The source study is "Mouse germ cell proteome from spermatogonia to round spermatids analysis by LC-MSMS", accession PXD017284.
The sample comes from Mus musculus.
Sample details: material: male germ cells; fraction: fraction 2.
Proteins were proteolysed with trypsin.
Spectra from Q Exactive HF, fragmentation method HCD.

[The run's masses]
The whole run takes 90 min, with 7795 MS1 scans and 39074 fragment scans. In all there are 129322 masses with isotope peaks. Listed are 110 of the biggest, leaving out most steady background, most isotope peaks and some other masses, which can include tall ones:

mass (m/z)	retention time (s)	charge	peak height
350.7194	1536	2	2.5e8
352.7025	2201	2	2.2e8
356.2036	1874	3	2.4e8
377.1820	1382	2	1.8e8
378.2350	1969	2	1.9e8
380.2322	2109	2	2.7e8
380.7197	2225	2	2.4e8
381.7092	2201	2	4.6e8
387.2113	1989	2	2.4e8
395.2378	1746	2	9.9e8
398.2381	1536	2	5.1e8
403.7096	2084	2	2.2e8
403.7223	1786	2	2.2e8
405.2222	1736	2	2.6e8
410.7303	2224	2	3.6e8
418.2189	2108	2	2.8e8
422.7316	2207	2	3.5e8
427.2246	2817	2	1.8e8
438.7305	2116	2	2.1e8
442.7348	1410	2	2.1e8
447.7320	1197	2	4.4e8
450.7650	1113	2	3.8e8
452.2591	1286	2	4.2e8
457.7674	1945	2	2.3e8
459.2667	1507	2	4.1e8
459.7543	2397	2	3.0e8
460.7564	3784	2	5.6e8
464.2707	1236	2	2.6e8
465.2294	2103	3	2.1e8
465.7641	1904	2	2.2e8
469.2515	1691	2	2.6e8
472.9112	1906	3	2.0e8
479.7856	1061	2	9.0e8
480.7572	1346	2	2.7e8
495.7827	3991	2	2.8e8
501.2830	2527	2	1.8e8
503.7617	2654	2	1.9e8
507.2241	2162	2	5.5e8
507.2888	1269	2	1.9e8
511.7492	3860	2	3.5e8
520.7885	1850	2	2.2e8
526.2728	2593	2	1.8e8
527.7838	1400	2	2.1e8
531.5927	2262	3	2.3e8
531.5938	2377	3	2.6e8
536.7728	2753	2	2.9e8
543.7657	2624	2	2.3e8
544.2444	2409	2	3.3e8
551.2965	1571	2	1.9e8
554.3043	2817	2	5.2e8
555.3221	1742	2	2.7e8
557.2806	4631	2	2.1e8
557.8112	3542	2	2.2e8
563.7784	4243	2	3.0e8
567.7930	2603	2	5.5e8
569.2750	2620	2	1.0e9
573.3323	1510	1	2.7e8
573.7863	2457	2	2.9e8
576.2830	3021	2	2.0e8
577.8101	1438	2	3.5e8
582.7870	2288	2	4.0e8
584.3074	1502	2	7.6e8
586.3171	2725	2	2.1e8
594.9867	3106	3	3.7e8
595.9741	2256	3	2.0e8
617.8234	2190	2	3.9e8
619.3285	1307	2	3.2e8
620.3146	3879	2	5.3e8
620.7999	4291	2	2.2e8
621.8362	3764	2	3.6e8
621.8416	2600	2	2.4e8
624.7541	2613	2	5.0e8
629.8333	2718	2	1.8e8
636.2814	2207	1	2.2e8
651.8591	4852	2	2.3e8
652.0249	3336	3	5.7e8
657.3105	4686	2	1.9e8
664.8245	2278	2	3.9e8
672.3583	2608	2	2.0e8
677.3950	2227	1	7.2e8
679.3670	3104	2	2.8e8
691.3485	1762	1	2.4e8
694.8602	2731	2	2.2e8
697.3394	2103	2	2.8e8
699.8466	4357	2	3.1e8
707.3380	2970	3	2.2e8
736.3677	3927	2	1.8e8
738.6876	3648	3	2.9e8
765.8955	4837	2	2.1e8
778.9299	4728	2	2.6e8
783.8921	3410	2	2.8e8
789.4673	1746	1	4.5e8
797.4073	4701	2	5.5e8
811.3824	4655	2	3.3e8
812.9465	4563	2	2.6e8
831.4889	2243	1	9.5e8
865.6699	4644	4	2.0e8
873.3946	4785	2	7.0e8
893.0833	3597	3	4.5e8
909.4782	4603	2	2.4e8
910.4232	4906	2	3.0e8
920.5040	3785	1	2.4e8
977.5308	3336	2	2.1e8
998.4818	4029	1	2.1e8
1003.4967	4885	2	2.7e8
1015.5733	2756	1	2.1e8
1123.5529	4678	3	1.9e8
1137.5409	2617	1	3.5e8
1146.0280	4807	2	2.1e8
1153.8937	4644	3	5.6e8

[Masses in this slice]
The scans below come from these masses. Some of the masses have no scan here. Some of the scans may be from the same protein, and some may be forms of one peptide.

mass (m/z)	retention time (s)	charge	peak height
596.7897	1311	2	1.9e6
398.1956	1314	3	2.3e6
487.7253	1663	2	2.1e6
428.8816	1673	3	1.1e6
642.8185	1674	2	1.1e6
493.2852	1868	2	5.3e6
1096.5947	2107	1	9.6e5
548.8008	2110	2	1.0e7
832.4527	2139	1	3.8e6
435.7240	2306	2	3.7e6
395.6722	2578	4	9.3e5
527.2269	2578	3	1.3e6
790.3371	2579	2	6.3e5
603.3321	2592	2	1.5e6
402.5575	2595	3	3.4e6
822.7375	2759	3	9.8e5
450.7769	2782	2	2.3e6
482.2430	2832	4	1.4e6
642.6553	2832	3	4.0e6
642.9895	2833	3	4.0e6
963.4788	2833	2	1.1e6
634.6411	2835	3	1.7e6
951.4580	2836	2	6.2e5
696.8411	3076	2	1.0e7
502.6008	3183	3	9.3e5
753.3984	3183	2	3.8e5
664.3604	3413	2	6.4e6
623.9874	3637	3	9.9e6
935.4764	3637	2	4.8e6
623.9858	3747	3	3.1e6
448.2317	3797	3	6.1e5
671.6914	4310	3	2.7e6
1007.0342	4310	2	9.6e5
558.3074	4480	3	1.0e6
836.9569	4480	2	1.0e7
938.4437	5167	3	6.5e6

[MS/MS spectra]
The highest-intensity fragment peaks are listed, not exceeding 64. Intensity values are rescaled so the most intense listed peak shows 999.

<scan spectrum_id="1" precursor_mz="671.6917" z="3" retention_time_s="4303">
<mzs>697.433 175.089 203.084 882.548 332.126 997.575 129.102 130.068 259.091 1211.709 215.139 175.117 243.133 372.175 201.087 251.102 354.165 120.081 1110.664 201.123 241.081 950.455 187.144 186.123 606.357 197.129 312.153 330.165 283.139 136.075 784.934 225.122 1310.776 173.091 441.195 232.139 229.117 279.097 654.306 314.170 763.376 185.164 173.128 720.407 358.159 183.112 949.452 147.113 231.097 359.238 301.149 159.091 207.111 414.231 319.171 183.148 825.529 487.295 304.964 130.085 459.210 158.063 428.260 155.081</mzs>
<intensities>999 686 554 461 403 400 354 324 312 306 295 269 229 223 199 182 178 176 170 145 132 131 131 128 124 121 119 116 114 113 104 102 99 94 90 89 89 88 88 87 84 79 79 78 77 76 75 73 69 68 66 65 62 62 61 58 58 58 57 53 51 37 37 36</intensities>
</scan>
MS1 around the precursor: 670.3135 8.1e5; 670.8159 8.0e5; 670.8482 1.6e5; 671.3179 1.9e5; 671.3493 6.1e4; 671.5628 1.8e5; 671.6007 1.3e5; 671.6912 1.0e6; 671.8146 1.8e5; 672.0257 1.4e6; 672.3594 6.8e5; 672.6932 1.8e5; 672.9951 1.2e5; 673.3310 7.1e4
Assignment: MAELEEVTLDGKPLQALR
Posterior probability: 99%
Source protein: Apoptotic chromatin condensation inducer in the nucleus (Acin1, Q9JIX8)
Fragment ions:
* 173.091 = AE-CO internal
* 173.128 = VT-CO internal
* 175.089 = a2
* 175.117 = y1
* 183.112 = VT-H2O internal
* 186.123 = GK internal
* 187.144 = TL-CO internal
* 197.129 = TL-H2O internal
* 201.087 = AE internal
* 201.123 = VT internal
* 203.084 = b2
* 215.139 = TL internal
* 225.122 = EL-H2O internal
* 229.117 = EV internal
* 231.097 = EE-CO internal
* 241.081 = EE-H2O internal
* 243.133 = EL internal
* 259.091 = EE internal
* 301.149 = DGK internal
* 312.153 = EVT-H2O internal
* 314.170 = AEL internal
* 330.165 = EVT internal
* 332.126 = b3
* 354.165 = ELE-H2O internal
* 358.159 = EEV internal
* 359.238 = y3
* 372.175 = ELE internal
* 414.231 = LDGK internal
* 459.210 = EEVT internal
* 487.295 = y4
* 606.357 = y11 2+
* 697.433 = y6
* 720.407 = y13 2+
* 784.934 = y14 2+
* 825.529 = y7
* 882.548 = y8
* 997.575 = y9
* 1110.664 = y10
* 1211.709 = y11
* 1310.776 = y12

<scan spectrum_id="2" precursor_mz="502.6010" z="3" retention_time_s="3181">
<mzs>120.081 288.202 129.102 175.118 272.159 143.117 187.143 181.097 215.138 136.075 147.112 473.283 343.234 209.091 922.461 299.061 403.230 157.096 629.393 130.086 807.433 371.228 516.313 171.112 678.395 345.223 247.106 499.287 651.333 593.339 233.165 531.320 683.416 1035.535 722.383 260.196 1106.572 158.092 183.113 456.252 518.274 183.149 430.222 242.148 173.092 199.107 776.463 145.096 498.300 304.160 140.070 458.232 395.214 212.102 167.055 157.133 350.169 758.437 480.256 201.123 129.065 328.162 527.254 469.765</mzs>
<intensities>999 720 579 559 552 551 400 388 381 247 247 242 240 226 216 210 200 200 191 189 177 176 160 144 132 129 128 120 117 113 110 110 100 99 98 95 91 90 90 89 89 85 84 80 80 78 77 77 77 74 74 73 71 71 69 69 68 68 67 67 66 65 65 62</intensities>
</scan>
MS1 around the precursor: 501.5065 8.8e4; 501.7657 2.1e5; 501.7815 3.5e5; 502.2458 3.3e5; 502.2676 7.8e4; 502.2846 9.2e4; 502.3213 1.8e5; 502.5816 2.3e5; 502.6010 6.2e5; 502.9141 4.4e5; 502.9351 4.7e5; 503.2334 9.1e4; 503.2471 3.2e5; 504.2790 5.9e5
Assignment: AVQTALDEFKVER
Posterior probability: 99%
Source protein: RB1-inducible coiled-coil protein 1 (Rb1cc1, Q9ESK9)
Fragment ions:
* 120.081 = immonium F
* 143.117 = a2
* 158.092 = y1-NH3
* 171.112 = b2
* 175.118 = y1
* 304.160 = y2
* 395.214 = y6-H2O 2+
* 403.230 = y3
* 518.274 = y8 2+
* 531.320 = y4
* 678.395 = y5
* 807.433 = y6
* 922.461 = y7
* 1035.535 = y8
* 1106.572 = y9

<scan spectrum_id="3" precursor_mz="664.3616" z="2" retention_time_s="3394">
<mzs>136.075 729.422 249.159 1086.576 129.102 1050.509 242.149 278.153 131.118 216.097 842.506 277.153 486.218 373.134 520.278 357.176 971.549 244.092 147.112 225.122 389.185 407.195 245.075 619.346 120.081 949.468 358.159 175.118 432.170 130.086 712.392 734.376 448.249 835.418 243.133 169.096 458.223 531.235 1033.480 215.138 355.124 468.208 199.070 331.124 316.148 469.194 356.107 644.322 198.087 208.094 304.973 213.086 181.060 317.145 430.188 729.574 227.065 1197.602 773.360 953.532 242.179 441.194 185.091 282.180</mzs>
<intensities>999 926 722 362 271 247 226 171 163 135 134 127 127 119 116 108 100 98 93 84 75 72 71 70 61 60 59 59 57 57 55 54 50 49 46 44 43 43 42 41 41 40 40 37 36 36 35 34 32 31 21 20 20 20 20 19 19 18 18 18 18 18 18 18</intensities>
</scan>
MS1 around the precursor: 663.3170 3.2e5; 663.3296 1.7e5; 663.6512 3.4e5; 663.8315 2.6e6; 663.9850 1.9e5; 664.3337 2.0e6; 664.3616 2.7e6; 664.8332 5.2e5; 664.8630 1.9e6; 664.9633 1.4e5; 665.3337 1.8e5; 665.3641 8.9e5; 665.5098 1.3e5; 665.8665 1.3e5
Assignment: IQDEIPALSVSR
Posterior probability: 99%
Source protein: 26S proteasome regulatory subunit 6B (Psmc4, P54775)
Fragment ions:
* 175.118 = y1
* 225.122 = b2-NH3
* 242.149 = b2
* 282.180 = IPA internal
* 355.124 = QDE-H2O internal
* 357.176 = b3
* 358.159 = DEI internal
* 373.134 = QDE internal
* 448.249 = y4
* 458.223 = a4
* 468.208 = b4-H2O
* 469.194 = b4-NH3
* 486.218 = b4
* 712.392 = y7-NH3
* 729.422 = y7
* 842.506 = y8
* 953.532 = y9-H2O
* 971.549 = y9
* 1086.576 = y10
* 1197.602 = y11-NH3

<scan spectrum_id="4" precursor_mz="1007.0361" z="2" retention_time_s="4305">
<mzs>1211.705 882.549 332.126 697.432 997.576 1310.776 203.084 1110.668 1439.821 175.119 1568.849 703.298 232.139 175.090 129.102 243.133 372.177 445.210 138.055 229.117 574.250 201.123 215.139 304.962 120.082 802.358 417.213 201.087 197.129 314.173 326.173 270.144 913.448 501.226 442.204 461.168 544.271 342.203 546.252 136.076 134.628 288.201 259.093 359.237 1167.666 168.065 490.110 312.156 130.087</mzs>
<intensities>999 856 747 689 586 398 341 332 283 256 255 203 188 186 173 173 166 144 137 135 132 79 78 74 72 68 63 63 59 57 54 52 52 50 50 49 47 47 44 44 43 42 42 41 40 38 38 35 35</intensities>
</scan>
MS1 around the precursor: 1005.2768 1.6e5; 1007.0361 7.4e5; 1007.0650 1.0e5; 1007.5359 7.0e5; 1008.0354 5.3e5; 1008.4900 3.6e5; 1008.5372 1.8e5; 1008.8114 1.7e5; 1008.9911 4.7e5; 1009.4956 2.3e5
The same neutral mass as scan 1, in a different charge state and at about the same time. The peaks in common include that scan's y1, y3, y6, y8, y9, y10, y11 and y12.
Assignment: MAELEEVTLDGKPLQALR
Posterior probability: 99%
Source protein: Apoptotic chromatin condensation inducer in the nucleus (Acin1, Q9JIX8)
Fragment ions:
* 175.090 = a2
* 175.119 = y1
* 197.129 = TL-H2O internal
* 201.087 = AE internal
* 201.123 = VT internal
* 203.084 = b2
* 215.139 = TL internal
* 229.117 = EV internal
* 243.133 = EL internal
* 259.093 = EE internal
* 288.201 = y2
* 332.126 = b3
* 359.237 = y3
* 372.177 = ELE internal
* 417.213 = a4
* 445.210 = b4
* 574.250 = b5
* 697.432 = y6
* 703.298 = b6
* 802.358 = b7
* 882.549 = y8
* 997.576 = y9
* 1110.668 = y10
* 1211.705 = y11
* 1310.776 = y12
* 1439.821 = y13
* 1568.849 = y14

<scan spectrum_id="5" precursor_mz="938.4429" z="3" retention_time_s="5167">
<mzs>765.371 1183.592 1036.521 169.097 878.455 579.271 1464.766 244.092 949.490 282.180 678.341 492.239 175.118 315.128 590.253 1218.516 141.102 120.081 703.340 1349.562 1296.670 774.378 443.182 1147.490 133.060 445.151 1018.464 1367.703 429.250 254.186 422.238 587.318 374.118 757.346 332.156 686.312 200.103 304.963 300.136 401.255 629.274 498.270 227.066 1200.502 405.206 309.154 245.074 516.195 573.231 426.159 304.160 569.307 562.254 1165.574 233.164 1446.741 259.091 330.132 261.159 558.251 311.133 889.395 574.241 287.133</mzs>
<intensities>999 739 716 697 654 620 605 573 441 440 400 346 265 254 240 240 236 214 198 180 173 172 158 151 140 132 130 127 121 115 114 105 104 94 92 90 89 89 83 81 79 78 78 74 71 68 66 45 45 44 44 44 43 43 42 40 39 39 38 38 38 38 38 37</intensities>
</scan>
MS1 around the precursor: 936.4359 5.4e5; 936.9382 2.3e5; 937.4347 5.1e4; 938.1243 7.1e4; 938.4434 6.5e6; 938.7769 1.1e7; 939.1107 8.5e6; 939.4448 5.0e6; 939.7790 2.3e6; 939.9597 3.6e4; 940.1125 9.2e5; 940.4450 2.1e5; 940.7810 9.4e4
Assignment: DQAQFLADEEAMPALFSALSVSSTER
Posterior probability: 99%
Source protein: Scm polycomb group protein like 2 (Scml2, B1AVB3)
Fragment ions:
* 120.081 = immonium F
* 141.102 = PA-CO internal
* 169.097 = PA internal
* 175.118 = y1
* 200.103 = QA internal
* 227.066 = b2-NH3
* 233.164 = FL-CO internal
* 244.092 = b2
* 245.074 = DE internal
* 259.091 = EE internal
* 261.159 = FL internal
* 282.180 = PAL internal
* 287.133 = a3
* 300.136 = AMP internal
* 304.160 = y2
* 315.128 = b3
* 374.118 = DEE internal
* 405.206 = y3
* 426.159 = b4-NH3
* 429.250 = PALF internal
* 443.182 = b4
* 492.239 = y4
* 573.231 = b5-NH3
* 579.271 = y5
* 587.318 = PALFSA internal
* 590.253 = b5
* 678.341 = y6
* 686.312 = b6-NH3
* 703.340 = b6
* 757.346 = b7-NH3
* 765.371 = y7
* 774.378 = b7
* 878.455 = y8
* 889.395 = b8
* 949.490 = y9
* 1036.521 = y10
* 1147.490 = b10
* 1165.574 = y11-H2O
* 1183.592 = y11
* 1200.502 = b11-H2O
* 1218.516 = b11
* 1296.670 = y12
* 1349.562 = b12
* 1367.703 = y13
* 1446.741 = y14-H2O
* 1464.766 = y14

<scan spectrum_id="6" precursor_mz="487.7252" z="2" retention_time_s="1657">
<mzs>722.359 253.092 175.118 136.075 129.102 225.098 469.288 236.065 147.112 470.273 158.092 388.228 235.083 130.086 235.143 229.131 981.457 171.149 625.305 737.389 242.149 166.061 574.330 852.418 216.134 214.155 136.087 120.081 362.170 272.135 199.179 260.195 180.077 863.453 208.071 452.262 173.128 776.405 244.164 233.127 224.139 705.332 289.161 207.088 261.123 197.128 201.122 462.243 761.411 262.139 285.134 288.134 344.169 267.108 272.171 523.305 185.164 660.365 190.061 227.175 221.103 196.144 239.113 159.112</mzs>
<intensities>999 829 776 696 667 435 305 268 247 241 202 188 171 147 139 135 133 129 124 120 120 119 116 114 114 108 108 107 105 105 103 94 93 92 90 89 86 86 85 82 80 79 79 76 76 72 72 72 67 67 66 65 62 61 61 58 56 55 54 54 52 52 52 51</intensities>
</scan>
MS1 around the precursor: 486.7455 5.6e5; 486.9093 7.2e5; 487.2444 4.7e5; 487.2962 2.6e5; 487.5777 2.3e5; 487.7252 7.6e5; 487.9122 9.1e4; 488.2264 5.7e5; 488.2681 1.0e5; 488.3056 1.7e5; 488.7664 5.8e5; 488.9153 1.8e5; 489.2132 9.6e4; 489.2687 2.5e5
Assignment: DHPYTWR
Posterior probability: 95%
Source protein: Protein phosphatase methylesterase 1 (Ppme1, Q8BVQ5)
Fragment ions:
* 136.075 = immonium Y
* 158.092 = y1-NH3
* 175.118 = y1
* 225.098 = a2
* 233.127 = PY-CO internal
* 235.083 = b2-H2O
* 253.092 = b2
* 261.123 = PY internal
* 288.134 = TW internal
* 344.169 = y2-NH3
* 362.170 = PYT internal
* 462.243 = y3
* 625.305 = y4
* 705.332 = y5-NH3
* 722.359 = y5

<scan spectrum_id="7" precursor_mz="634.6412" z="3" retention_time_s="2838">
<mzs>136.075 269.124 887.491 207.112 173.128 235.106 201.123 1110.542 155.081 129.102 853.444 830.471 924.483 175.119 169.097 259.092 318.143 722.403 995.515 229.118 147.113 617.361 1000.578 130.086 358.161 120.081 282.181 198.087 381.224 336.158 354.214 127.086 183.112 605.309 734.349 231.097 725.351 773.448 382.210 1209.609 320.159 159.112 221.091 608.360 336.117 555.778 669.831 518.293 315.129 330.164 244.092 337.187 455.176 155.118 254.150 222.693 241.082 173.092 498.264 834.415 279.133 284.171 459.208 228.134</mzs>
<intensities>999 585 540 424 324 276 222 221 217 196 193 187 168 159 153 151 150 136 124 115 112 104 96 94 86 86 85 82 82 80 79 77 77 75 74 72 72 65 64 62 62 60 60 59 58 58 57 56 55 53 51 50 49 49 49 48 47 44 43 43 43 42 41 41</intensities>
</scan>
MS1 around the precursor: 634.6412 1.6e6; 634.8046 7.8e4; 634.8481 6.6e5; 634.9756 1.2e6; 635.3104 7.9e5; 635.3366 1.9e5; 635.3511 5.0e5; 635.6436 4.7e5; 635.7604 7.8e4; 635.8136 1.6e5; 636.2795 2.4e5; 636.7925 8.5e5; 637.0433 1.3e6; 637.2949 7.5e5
Assignment: YATVEEVDAAMNARPHK
Posterior probability: 99%
Source protein: Heterogeneous nuclear ribonucleoprotein A1 (Hnrnpa1, P49312)
Fragment ions:
* 129.102 = y1-H2O
* 130.086 = y1-NH3
* 136.075 = immonium Y
* 147.113 = y1
* 155.081 = AT-H2O internal
* 173.092 = AT internal
* 173.128 = TV-CO internal
* 183.112 = TV-H2O internal
* 201.123 = TV internal
* 207.112 = a2
* 229.118 = VE internal
* 231.097 = EE-CO internal
* 235.106 = b2
* 241.082 = EE-H2O internal
* 259.092 = EE internal
* 284.171 = y2
* 318.143 = b3-H2O
* 330.164 = TVE internal
* 336.158 = b3
* 358.161 = VEE internal
* 381.224 = y3
* 459.208 = TVEE internal
* 498.264 = y9 2+
* 555.778 = y10 2+
* 605.309 = y11 2+
* 608.360 = y5
* 669.831 = y12 2+
* 722.403 = y6
* 725.351 = y13-H2O 2+
* 734.349 = y13 2+
* 834.415 = y15 2+
* 853.444 = y7
* 924.483 = y8
* 995.515 = y9
* 1110.542 = y10
* 1209.609 = y11

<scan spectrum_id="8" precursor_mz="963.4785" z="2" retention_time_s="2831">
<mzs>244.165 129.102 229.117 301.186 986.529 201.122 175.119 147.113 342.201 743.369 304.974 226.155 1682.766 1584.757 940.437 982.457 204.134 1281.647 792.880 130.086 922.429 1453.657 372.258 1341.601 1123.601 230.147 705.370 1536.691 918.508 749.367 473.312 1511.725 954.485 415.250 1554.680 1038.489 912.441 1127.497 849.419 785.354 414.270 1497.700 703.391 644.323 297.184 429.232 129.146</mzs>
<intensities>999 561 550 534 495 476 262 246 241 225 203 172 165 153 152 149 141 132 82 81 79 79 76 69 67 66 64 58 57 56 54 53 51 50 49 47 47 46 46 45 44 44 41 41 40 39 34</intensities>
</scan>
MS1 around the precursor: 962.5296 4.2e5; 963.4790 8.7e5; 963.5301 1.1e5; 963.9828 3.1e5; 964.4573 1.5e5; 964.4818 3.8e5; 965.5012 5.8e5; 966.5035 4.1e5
Assignment: DLLSSEGTHPWTETKPK
Posterior probability: 99%
Source protein: Testis-expressed protein 9 (Tex9, Q9D845)
Fragment ions:
* 129.102 = y1-H2O
* 130.086 = y1-NH3
* 147.113 = y1
* 201.122 = a2
* 226.155 = y2-H2O
* 229.117 = b2
* 230.147 = TK internal
* 244.165 = y2
* 342.201 = b3
* 372.258 = y3
* 429.232 = b4
* 473.312 = y4
* 703.391 = y6
* 743.369 = PWTETK internal
* 749.367 = y13 2+
* 785.354 = b8-H2O
* 792.880 = y14 2+
* 849.419 = y15 2+
* 912.441 = a9
* 922.429 = b9-H2O
* 940.437 = b9
* 954.485 = precursor-H2O 2+
* 986.529 = y8
* 1123.601 = y9
* 1281.647 = y11
* 1453.657 = b13
* 1497.700 = y13
* 1536.691 = b14-H2O
* 1554.680 = b14
* 1584.757 = y14
* 1682.766 = b15

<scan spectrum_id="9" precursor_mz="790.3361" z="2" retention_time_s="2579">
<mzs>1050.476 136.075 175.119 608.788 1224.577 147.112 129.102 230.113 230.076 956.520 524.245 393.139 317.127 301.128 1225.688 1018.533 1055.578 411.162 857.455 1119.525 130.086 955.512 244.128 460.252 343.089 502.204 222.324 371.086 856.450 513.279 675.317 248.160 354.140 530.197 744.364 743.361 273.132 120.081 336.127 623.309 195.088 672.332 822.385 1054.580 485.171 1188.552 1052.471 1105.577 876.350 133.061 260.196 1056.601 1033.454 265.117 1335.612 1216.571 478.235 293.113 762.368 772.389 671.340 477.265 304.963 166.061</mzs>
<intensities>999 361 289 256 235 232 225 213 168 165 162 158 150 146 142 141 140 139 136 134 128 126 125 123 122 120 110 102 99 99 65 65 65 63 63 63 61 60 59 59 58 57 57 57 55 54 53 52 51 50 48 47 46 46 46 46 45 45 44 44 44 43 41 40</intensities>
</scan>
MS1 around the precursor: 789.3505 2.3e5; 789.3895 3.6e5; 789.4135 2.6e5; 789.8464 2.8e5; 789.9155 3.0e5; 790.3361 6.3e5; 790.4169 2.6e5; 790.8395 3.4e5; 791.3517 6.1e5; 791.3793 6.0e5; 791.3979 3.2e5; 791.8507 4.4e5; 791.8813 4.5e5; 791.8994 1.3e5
Assignment: NDYHPMFFTHDR
Posterior probability: 99%
Source protein: Engulfment and cell motility protein 2 (Elmo2, Q8BHL5)
Fragment ions:
* 120.081 = immonium F
* 136.075 = immonium Y
* 175.119 = y1
* 230.076 = b2
* 336.127 = THD-H2O internal
* 354.140 = THD internal
* 393.139 = b3
* 502.204 = a4
* 530.197 = b4
* 675.317 = y5
* 822.385 = y6
* 1033.454 = y8-NH3
* 1050.476 = y8

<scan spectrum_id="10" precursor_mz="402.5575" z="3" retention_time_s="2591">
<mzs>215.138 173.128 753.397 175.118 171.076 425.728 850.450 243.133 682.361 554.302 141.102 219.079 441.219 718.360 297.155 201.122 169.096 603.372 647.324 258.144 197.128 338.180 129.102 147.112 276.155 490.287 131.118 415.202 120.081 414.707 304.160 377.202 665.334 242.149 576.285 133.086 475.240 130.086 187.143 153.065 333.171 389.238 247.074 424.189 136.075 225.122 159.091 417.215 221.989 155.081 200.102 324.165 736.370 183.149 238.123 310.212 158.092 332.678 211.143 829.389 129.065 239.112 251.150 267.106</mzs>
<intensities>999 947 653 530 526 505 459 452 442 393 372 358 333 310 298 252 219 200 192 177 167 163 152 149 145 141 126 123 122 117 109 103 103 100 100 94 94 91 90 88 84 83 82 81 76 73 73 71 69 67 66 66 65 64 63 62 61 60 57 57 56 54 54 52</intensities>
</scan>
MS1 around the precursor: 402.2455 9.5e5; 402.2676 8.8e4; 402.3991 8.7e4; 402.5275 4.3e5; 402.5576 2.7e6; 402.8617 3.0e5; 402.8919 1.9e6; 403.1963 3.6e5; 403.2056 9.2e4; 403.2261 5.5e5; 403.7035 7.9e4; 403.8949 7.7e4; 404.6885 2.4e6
Assignment: IELPAQLHER
Posterior probability: 99%
Source protein: Dedicator of cytokinesis protein 9 (Dock9, Q8BIK4)
Fragment ions:
* 141.102 = PA-CO internal
* 158.092 = y1-NH3
* 169.096 = PA internal
* 175.118 = y1
* 183.149 = LP-CO internal
* 200.102 = AQ internal
* 211.143 = LP internal
* 215.138 = a2
* 225.122 = b2-H2O
* 239.112 = HE-CO internal
* 242.149 = QL internal
* 243.133 = b2
* 251.150 = LH internal
* 267.106 = HE internal
* 297.155 = PAQ internal
* 304.160 = y2
* 332.678 = y5-H2O 2+
* 333.171 = y5-NH3 2+
* 377.202 = y6 2+
* 417.215 = y7-NH3 2+
* 424.189 = y3-NH3
* 425.728 = y7 2+
* 441.219 = y3
* 554.302 = y4
* 665.334 = y5-NH3
* 682.361 = y5
* 736.370 = y6-NH3
* 753.397 = y6
* 850.450 = y7
Another precursor seems to contribute: DMLQAATHYR/3 at m/z 402.53, with b2 247.074, y2 338.180, y3 475.240, y4 576.285, y5 647.324, y6 718.360

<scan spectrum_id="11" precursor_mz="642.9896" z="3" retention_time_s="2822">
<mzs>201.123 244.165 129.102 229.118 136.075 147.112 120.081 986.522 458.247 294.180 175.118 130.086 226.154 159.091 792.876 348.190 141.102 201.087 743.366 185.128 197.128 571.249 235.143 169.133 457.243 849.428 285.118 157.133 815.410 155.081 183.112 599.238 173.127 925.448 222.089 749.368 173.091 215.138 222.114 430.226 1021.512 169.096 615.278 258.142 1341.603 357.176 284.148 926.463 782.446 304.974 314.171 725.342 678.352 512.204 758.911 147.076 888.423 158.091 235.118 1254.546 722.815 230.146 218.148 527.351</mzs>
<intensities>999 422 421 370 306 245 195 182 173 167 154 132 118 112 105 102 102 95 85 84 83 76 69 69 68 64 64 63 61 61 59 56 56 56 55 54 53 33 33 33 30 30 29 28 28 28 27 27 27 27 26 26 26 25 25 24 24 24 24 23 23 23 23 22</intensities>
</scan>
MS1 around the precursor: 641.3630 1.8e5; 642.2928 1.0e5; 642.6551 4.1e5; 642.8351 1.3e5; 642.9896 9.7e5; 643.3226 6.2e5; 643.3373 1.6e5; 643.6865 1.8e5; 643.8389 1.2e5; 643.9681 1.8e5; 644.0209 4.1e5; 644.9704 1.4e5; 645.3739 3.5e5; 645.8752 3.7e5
Assignment: DLLSSEGTHPWTETKPK isolated at M+1
Posterior probability: 90%
Source protein: Testis-expressed protein 9 (Tex9, Q9D845)
Fragment ions:
* 129.102 = y1-H2O
* 130.086 = y1-NH3
* 147.112 = y1
* 159.091 = immonium W
* 201.123 = a2
* 226.154 = y2-H2O
* 229.118 = b2
* 235.118 = HP internal
* 244.165 = y2
* 615.278 = PWTET internal
* 743.366 = PWTETK internal
* 749.368 = y13 2+
* 792.876 = y14 2+
* 849.428 = y15 2+
* 986.522 = y8

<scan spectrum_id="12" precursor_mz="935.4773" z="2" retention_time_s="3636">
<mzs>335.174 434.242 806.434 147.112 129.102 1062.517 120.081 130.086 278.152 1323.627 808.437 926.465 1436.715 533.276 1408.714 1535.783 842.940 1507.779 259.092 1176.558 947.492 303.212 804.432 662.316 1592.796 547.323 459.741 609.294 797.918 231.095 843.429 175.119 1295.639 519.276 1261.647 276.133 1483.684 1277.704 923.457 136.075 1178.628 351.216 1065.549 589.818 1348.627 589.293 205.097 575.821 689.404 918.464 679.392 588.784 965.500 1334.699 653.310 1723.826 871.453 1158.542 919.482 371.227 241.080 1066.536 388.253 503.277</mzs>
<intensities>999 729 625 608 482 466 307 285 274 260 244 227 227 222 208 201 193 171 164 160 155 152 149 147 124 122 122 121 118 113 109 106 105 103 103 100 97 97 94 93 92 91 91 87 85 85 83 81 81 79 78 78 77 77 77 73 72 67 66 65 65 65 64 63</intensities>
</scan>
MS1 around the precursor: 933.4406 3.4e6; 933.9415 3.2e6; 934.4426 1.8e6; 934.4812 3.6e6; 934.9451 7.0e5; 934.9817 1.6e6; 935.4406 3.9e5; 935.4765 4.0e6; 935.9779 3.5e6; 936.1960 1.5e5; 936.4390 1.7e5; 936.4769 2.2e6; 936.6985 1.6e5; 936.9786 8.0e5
Assignment: EEPPRPLQN(deam)NFIVGMK
Posterior probability: 99%
Source protein: Scm polycomb group protein like 2 (Scml2, B1AVB3)
Fragment ions:
* 120.081 = immonium F
* 129.102 = y1-H2O
* 130.086 = y1-NH3
* 147.112 = y1
* 231.095 = a2
* 241.080 = b2-H2O
* 259.092 = b2
* 278.152 = y2
* 335.174 = y3
* 434.242 = y4
* 547.323 = y5
* 588.784 = b10 2+
* 609.294 = b5
* 653.310 = b11-H2O 2+
* 662.316 = b11 2+
* 689.404 = PPRPLQ internal
* 797.918 = y14-NH3 2+
* 806.434 = y14 2+
* 808.437 = y7
* 923.457 = y8
* 926.465 = precursor-H2O 2+
* 947.492 = b8
* 1062.517 = b9
* 1158.542 = b10-H2O
* 1176.558 = b10
* 1261.647 = y11
* 1295.639 = a11
* 1323.627 = b11
* 1408.714 = a12
* 1436.715 = b12
* 1507.779 = a13
* 1535.783 = b13
* 1592.796 = b14
* 1723.826 = b15

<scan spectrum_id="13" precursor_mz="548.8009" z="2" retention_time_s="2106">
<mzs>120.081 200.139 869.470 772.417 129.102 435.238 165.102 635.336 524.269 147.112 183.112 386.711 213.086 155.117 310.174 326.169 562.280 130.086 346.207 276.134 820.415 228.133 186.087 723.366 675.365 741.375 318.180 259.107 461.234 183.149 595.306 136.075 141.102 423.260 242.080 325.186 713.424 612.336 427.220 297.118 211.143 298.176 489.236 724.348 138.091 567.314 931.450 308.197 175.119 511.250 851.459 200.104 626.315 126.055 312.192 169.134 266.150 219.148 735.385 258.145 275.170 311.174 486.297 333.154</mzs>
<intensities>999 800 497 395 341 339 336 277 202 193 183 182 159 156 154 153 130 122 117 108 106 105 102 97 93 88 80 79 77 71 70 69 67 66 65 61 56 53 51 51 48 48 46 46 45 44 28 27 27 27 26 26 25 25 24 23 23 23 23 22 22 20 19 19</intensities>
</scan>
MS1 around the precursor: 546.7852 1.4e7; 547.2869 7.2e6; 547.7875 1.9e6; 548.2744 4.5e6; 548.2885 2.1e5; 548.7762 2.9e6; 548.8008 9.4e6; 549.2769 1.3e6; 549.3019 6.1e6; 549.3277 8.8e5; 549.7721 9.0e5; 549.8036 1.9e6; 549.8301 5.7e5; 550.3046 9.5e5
Assignment: NLPPLTDAQK
Posterior probability: 99%
Source protein: COP9 signalosome complex subunit 7a (Cops7a, Q9CZ04)
Fragment ions:
* 129.102 = y1-H2O
* 130.086 = y1-NH3
* 147.112 = y1
* 200.139 = a2
* 228.133 = b2
* 258.145 = y2-NH3
* 275.170 = y2
* 308.197 = LPP internal
* 312.192 = PLT internal
* 325.186 = b3
* 346.207 = y3
* 386.711 = y7 2+
* 427.220 = PLTD internal
* 435.238 = y8 2+
* 461.234 = y4
* 524.269 = PPLTD internal
* 562.280 = y5
* 595.306 = PPLTDA internal
* 626.315 = PLTDAQ internal
* 675.365 = y6
* 772.417 = y7
* 851.459 = y8-H2O
* 869.470 = y8

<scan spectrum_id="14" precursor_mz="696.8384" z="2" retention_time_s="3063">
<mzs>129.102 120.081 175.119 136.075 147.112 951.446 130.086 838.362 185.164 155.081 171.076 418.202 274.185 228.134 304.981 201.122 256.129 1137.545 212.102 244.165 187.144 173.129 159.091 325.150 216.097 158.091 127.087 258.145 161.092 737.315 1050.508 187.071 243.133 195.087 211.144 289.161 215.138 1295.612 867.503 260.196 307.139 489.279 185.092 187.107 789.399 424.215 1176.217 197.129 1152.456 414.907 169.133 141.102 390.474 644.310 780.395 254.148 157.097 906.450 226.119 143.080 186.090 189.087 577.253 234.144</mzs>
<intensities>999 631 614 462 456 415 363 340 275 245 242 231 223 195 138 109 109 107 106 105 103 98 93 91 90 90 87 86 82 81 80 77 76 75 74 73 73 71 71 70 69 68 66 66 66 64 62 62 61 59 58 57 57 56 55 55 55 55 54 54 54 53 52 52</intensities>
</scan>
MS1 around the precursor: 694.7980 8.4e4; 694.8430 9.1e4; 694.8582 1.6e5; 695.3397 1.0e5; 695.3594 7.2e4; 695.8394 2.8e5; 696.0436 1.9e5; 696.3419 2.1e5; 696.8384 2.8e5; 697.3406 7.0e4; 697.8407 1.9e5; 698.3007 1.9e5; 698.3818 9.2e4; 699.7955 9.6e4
Assignment: PGTSVLTFGDENR
Posterior probability: 99%
Source protein: Scm polycomb group protein like 2 (Scml2, B1AVB3)
Fragment ions:
* 120.081 = immonium F
* 127.087 = a2
* 155.081 = b2
* 158.091 = y1-NH3
* 175.119 = y1
* 228.134 = a3
* 256.129 = b3
* 289.161 = y2
* 325.150 = b4-H2O
* 418.202 = y3
* 424.215 = b5-H2O
* 737.315 = y6
* 838.362 = y7
* 951.446 = y8
* 1050.508 = y9
* 1137.545 = y10
* 1295.612 = y12

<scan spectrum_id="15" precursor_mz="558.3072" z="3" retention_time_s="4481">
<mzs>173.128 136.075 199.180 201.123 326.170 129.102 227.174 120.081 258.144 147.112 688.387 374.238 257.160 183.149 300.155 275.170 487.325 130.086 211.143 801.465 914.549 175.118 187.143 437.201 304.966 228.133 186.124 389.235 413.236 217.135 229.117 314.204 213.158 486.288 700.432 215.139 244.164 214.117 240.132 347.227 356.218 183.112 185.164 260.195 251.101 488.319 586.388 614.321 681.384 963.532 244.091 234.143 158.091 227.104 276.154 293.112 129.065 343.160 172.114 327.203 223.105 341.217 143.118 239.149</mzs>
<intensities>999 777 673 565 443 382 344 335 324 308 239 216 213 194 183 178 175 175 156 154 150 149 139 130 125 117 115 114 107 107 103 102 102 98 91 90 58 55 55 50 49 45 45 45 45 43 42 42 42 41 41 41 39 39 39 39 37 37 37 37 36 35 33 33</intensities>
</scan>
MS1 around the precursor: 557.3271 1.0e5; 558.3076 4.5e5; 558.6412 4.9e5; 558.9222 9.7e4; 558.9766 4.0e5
Assignment: LIEPLDYENVIVQK
Posterior probability: 99%
Source protein: Dedicator of cytokinesis protein 9 (Dock9, Q8BIK4)
Fragment ions:
* 129.102 = y1-H2O
* 130.086 = y1-NH3
* 136.075 = immonium Y
* 147.112 = y1
* 199.180 = a2
* 227.174 = b2
* 244.164 = y4 2+
* 257.160 = y2-H2O
* 258.144 = y2-NH3
* 275.170 = y2
* 326.170 = PLD internal
* 327.203 = NVI internal
* 341.217 = IVQ internal
* 343.160 = ENV internal
* 356.218 = b3
* 374.238 = y3
* 487.325 = y4
* 586.388 = y5
* 681.384 = b6
* 700.432 = y6
Another precursor seems to contribute: SILIGEILEK/2 at m/z 557.84, with b2 201.123, y2 276.154, b3 314.204, y3 389.235, y6 688.387, y7 801.465, y8 914.549

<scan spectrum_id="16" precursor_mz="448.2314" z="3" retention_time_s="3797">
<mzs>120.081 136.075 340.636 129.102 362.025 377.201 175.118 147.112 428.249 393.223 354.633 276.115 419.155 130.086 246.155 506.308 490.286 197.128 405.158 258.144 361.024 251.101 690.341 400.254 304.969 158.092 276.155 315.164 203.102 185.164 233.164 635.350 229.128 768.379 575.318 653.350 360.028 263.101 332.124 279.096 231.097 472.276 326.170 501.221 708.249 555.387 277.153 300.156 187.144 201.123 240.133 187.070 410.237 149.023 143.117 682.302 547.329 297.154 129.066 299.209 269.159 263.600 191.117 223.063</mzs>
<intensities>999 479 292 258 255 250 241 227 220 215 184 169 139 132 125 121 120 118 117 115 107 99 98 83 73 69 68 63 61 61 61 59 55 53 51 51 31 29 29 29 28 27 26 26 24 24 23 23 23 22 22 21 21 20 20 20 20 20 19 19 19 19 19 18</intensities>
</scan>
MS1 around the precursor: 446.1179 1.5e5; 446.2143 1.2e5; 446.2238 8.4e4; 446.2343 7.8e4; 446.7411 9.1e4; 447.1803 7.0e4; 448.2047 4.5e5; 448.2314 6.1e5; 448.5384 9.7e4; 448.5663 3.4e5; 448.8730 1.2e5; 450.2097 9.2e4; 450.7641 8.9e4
Assignment: KGELFDYLTEK
Posterior probability: 99%
Source protein: Phosphorylase b kinase gamma catalytic chain, liver/testis isoform (Phkg2, Q9DB30)
Fragment ions:
* 120.081 = immonium F
* 129.102 = y1-H2O
* 130.086 = y1-NH3
* 136.075 = immonium Y
* 147.112 = y1
* 187.070 = GE internal
* 203.102 = TE-CO internal
* 231.097 = TE internal
* 251.101 = DY-CO internal
* 258.144 = y2-H2O
* 263.101 = FD internal
* 276.155 = y2
* 277.153 = YL internal
* 279.096 = DY internal
* 297.154 = b3-H2O
* 300.156 = GEL internal
* 315.164 = b3
* 377.201 = y3
* 400.254 = a4
* 410.237 = b4-H2O
* 428.249 = b4
* 472.276 = y4-H2O
* 490.286 = y4
* 575.318 = b5
* 653.350 = y5
* 690.341 = b6
* 768.379 = y6

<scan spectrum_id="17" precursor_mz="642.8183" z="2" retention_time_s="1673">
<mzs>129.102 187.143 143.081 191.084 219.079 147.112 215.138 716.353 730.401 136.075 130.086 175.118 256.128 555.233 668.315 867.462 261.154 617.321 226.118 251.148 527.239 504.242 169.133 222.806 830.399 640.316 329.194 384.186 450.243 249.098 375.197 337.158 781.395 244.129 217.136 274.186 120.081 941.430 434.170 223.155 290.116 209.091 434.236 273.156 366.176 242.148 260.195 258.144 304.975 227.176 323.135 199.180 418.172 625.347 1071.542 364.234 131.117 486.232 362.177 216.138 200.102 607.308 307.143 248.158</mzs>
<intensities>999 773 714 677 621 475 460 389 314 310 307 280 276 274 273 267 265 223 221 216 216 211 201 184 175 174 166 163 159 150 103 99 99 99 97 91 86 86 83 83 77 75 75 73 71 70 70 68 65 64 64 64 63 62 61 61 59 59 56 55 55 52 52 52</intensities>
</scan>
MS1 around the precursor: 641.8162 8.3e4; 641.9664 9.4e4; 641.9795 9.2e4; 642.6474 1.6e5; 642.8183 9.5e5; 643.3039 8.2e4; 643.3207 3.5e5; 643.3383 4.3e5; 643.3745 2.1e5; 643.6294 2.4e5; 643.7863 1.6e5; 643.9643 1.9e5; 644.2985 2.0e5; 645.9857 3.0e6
Assignment: SMAQHLIENNK
Posterior probability: 99%
Source protein: Dedicator of cytokinesis protein 9 (Dock9, Q8BIK4)
Fragment ions:
* 129.102 = y1-H2O
* 130.086 = y1-NH3
* 147.112 = y1
* 191.084 = a2
* 219.079 = b2
* 244.129 = y2-NH3
* 261.154 = y2
* 290.116 = b3
* 337.158 = AQH internal
* 364.234 = HLI internal
* 375.197 = y3
* 418.172 = b4
* 434.236 = y7 2+
* 450.243 = AQHL internal
* 486.232 = y4-H2O
* 504.242 = y4
* 527.239 = a5
* 555.233 = b5
* 617.321 = y5
* 640.316 = a6
* 668.315 = b6
* 730.401 = y6
* 781.395 = b7
* 867.462 = y7

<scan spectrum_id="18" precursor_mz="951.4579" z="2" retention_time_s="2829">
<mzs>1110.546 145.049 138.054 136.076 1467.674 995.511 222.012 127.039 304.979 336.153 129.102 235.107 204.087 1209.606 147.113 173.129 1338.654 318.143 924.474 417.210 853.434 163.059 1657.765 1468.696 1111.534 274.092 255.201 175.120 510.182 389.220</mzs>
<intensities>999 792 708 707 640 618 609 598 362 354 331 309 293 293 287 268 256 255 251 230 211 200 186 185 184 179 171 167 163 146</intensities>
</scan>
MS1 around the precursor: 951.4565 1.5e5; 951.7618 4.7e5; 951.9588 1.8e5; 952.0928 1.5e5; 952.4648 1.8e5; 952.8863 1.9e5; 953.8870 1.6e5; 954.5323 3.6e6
Same neutral mass as scan 7, in a different charge state and at about the same time. Recurring here: scan 7's b2, b3, y1, y7, y8, y9, y10 and y11.
Assignment: YATVEEVDAAMNARPHK
Posterior probability: 99%
Source protein: Heterogeneous nuclear ribonucleoprotein A1 (Hnrnpa1, P49312)
Fragment ions:
* 129.102 = y1-H2O
* 136.076 = immonium Y
* 147.113 = y1
* 235.107 = b2
* 318.143 = b3-H2O
* 336.153 = b3
* 417.210 = b4-H2O
* 853.434 = y7
* 924.474 = y8
* 995.511 = y9
* 1110.546 = y10
* 1209.606 = y11
* 1338.654 = y12
* 1467.674 = y13

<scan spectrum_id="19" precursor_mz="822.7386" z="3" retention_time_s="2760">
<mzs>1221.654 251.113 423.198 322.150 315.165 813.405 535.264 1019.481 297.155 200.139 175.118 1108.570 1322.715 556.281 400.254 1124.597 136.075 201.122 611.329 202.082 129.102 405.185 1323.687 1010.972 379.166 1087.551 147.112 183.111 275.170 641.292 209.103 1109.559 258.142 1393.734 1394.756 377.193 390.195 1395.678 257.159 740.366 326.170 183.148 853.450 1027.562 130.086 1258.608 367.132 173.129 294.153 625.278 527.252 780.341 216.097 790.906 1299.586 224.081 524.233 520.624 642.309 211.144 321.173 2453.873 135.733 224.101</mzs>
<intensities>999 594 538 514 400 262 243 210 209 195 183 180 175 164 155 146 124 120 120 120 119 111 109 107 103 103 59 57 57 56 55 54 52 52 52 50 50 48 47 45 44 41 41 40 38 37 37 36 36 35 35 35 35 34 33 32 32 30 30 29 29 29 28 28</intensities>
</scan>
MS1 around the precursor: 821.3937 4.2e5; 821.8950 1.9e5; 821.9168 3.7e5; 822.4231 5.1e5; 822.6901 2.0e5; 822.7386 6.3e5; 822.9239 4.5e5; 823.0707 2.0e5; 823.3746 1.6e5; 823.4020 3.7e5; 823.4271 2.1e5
Assignment: ISNIPLDSETHNYQIVNHDQK isolated at M+1
Posterior probability: 99%
Source protein: Kelch repeat and BTB (POZ) domain containing 7 (Kbtbd7, G5E8C2)
Fragment ions:
* 129.102 = y1-H2O
* 130.086 = y1-NH3
* 136.075 = immonium Y
* 147.112 = y1
* 173.129 = a2
* 183.111 = b2-H2O
* 201.122 = b2
* 257.159 = y2-H2O
* 258.142 = y2-NH3
* 275.170 = y2
* 297.155 = b3-H2O
* 315.165 = b3
* 326.170 = PLD internal
* 367.132 = NHD internal
* 390.195 = y3
* 527.252 = y4
* 641.292 = y5
* 740.366 = y6
* 853.450 = y7
* 1010.972 = y17-NH3 2+
* 1019.481 = y17 2+
* 1258.608 = y10
* 1395.678 = y11

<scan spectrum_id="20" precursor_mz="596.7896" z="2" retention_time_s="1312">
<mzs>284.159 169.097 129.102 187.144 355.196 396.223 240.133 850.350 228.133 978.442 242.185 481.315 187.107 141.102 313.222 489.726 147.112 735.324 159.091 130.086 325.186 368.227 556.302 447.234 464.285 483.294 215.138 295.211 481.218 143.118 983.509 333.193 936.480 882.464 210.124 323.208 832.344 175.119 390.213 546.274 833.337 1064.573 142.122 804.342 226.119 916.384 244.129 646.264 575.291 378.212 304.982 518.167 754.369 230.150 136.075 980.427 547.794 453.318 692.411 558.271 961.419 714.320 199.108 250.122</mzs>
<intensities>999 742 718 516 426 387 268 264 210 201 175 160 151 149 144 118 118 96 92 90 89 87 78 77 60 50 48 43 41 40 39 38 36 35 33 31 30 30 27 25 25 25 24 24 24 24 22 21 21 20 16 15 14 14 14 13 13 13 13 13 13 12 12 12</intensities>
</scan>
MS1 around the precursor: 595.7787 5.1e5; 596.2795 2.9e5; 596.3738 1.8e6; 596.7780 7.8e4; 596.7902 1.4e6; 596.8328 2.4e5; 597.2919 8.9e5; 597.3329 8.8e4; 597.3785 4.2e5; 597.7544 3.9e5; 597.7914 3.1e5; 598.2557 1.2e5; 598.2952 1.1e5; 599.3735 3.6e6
Assignment: TLKDC(cam)QGGWK
Posterior probability: 99%
Source protein: Scm polycomb group protein like 2 (Scml2, B1AVB3)
Fragment ions:
* 129.102 = y1-H2O
* 130.086 = y1-NH3
* 147.112 = y1
* 159.091 = immonium W
* 187.144 = a2
* 215.138 = b2
* 333.193 = y2
* 390.213 = y3
* 447.234 = y4
* 481.218 = y8-NH3 2+
* 489.726 = y8 2+
* 558.271 = y5-NH3
* 575.291 = y5
* 735.324 = y6
* 832.344 = y7-H2O
* 850.350 = y7
* 961.419 = y8-NH3
* 978.442 = y8

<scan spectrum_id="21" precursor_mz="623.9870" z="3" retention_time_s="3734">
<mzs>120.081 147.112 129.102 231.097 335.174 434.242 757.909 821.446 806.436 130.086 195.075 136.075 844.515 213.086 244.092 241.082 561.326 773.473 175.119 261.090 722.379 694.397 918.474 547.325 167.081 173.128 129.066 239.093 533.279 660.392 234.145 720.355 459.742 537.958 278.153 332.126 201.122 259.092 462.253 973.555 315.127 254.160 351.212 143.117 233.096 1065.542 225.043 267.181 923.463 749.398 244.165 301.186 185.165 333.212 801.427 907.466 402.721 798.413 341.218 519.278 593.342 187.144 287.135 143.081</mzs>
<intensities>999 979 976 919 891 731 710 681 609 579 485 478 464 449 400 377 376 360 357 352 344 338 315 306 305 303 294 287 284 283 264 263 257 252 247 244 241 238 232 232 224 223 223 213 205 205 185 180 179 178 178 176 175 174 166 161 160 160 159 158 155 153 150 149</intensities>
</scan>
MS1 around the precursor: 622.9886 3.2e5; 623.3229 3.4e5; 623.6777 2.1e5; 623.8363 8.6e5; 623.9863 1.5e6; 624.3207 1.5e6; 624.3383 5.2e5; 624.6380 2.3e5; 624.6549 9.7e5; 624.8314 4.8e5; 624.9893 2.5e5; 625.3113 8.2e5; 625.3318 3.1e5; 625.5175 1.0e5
The same neutral mass as scan 12, at another charge, but 2 min later. The peaks in common include that scan's b2, y1, y2, y3, y4, y5, y8 and y14 2+.
Assignment: EEPPRPLQN(deam)NFIVGMK
Posterior probability: 55%
Other possibilities: EEPPRPLQNN(deam)FIVGMK - 40%
Source protein: Scm polycomb group protein like 2 (Scml2, B1AVB3)
Fragment ions (first sequence):
* 120.081 = immonium F
* 129.102 = y1-H2O
* 130.086 = y1-NH3
* 147.112 = y1
* 231.097 = a2
* 241.082 = b2-H2O
* 259.092 = b2
* 278.153 = y2
* 335.174 = y3
* 351.212 = PPR internal
* 434.242 = y4
* 537.958 = y14 3+
* 547.325 = y5
* 694.397 = y6
* 749.398 = y13-NH3 2+
* 757.909 = y13 2+
* 801.427 = b7-H2O
* 806.436 = y14 2+
* 923.463 = y8

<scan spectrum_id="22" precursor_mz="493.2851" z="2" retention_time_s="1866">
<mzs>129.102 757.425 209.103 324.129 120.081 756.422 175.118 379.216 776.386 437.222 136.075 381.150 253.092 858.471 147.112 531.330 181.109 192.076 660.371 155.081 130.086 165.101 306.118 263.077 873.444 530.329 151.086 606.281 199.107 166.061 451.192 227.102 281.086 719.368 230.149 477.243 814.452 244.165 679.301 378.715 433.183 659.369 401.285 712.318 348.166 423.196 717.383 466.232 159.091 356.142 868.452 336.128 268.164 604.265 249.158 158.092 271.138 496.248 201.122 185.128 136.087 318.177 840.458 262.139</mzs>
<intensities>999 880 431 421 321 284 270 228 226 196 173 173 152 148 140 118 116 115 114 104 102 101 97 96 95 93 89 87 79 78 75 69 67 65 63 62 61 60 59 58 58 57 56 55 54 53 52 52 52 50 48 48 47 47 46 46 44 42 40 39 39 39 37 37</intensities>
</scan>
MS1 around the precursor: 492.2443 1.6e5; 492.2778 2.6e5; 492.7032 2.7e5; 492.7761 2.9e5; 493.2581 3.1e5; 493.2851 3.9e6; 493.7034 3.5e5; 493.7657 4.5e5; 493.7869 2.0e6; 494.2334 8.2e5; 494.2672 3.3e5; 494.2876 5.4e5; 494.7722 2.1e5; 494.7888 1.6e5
Assignment: KTPEELLR
Posterior probability: 90%
Source protein: Charged multivesicular body protein 2a (Chmp2a, Q9DB34)
Fragment ions:
* 158.092 = y1-NH3
* 175.118 = y1
* 230.149 = b2
* 378.715 = y6 2+
* 401.285 = y3
* 530.329 = y4
* 659.369 = y5
* 756.422 = y6
Another precursor seems to contribute: IPGLEQSSR/2 at m/z 493.77, with b3 268.164, y5 606.281, y6 719.368, y7 776.386, y8 873.444

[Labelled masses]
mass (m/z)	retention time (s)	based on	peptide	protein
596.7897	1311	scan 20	TLKDC(cam)QGGWK	Scml2
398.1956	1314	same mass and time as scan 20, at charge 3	TLKDC(cam)QGGWK	Scml2
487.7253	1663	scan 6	DHPYTWR	Ppme1
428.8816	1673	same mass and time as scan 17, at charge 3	SMAQHLIENNK	Dock9
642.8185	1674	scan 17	SMAQHLIENNK	Dock9
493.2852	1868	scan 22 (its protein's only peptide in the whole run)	KTPEELLR	Chmp2a (rests on one peptide)
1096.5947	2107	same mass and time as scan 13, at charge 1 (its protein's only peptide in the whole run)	NLPPLTDAQK	Cops7a (rests on one peptide)
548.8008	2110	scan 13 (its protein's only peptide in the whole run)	NLPPLTDAQK	Cops7a (rests on one peptide)
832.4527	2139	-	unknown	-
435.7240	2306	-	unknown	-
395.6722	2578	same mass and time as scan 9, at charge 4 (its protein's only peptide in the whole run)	NDYHPMFFTHDR	Elmo2 (rests on one peptide)
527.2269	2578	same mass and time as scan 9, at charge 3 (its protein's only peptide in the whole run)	NDYHPMFFTHDR	Elmo2 (rests on one peptide)
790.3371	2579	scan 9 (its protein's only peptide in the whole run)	NDYHPMFFTHDR	Elmo2 (rests on one peptide)
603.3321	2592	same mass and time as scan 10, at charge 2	IELPAQLHER	Dock9
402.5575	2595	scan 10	IELPAQLHER	Dock9
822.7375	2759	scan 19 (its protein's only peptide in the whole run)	ISNIPLDSETHNYQIVNHDQK isolated at M+1	Kbtbd7 (rests on one peptide)
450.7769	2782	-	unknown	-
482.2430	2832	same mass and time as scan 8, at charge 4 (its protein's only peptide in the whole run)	DLLSSEGTHPWTETKPK	Tex9 (rests on one peptide)
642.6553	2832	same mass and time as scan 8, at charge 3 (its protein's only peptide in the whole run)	DLLSSEGTHPWTETKPK	Tex9 (rests on one peptide)
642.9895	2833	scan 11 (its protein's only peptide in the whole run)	DLLSSEGTHPWTETKPK isolated at M+1	Tex9 (rests on one peptide)
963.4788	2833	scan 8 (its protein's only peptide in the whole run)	DLLSSEGTHPWTETKPK	Tex9 (rests on one peptide)
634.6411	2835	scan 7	YATVEEVDAAMNARPHK	Hnrnpa1
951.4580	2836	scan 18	YATVEEVDAAMNARPHK	Hnrnpa1
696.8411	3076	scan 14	PGTSVLTFGDENR	Scml2
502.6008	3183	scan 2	AVQTALDEFKVER	Rb1cc1
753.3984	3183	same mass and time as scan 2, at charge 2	AVQTALDEFKVER	Rb1cc1
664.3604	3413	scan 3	IQDEIPALSVSR	Psmc4
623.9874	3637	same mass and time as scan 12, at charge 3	EEPPRPLQN(deam)NFIVGMK	Scml2
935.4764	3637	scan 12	EEPPRPLQN(deam)NFIVGMK	Scml2
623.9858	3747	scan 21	EEPPRPLQN(deam)NFIVGMK (site uncertain)	Scml2
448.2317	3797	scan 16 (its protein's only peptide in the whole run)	KGELFDYLTEK	Phkg2 (rests on one peptide)
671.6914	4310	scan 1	MAELEEVTLDGKPLQALR	Acin1
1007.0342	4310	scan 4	MAELEEVTLDGKPLQALR	Acin1
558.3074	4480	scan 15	LIEPLDYENVIVQK	Dock9
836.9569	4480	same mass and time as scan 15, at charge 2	LIEPLDYENVIVQK	Dock9
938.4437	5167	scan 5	DQAQFLADEEAMPALFSALSVSSTER	Scml2

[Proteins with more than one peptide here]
- Scans 5, 12, 14, 20 and 21: 4 peptides of Scm polycomb group protein like 2 (Scml2, B1AVB3). These scans cover residues 139-154, 253-265, 291-300 and 593-618 of its 969 residues.
- Scans 10, 15 and 17: 3 peptides of Dedicator of cytokinesis protein 9 (Dock9, Q8BIK4). These scans cover residues 59-72, 725-734 and 979-989 of its 2055 residues.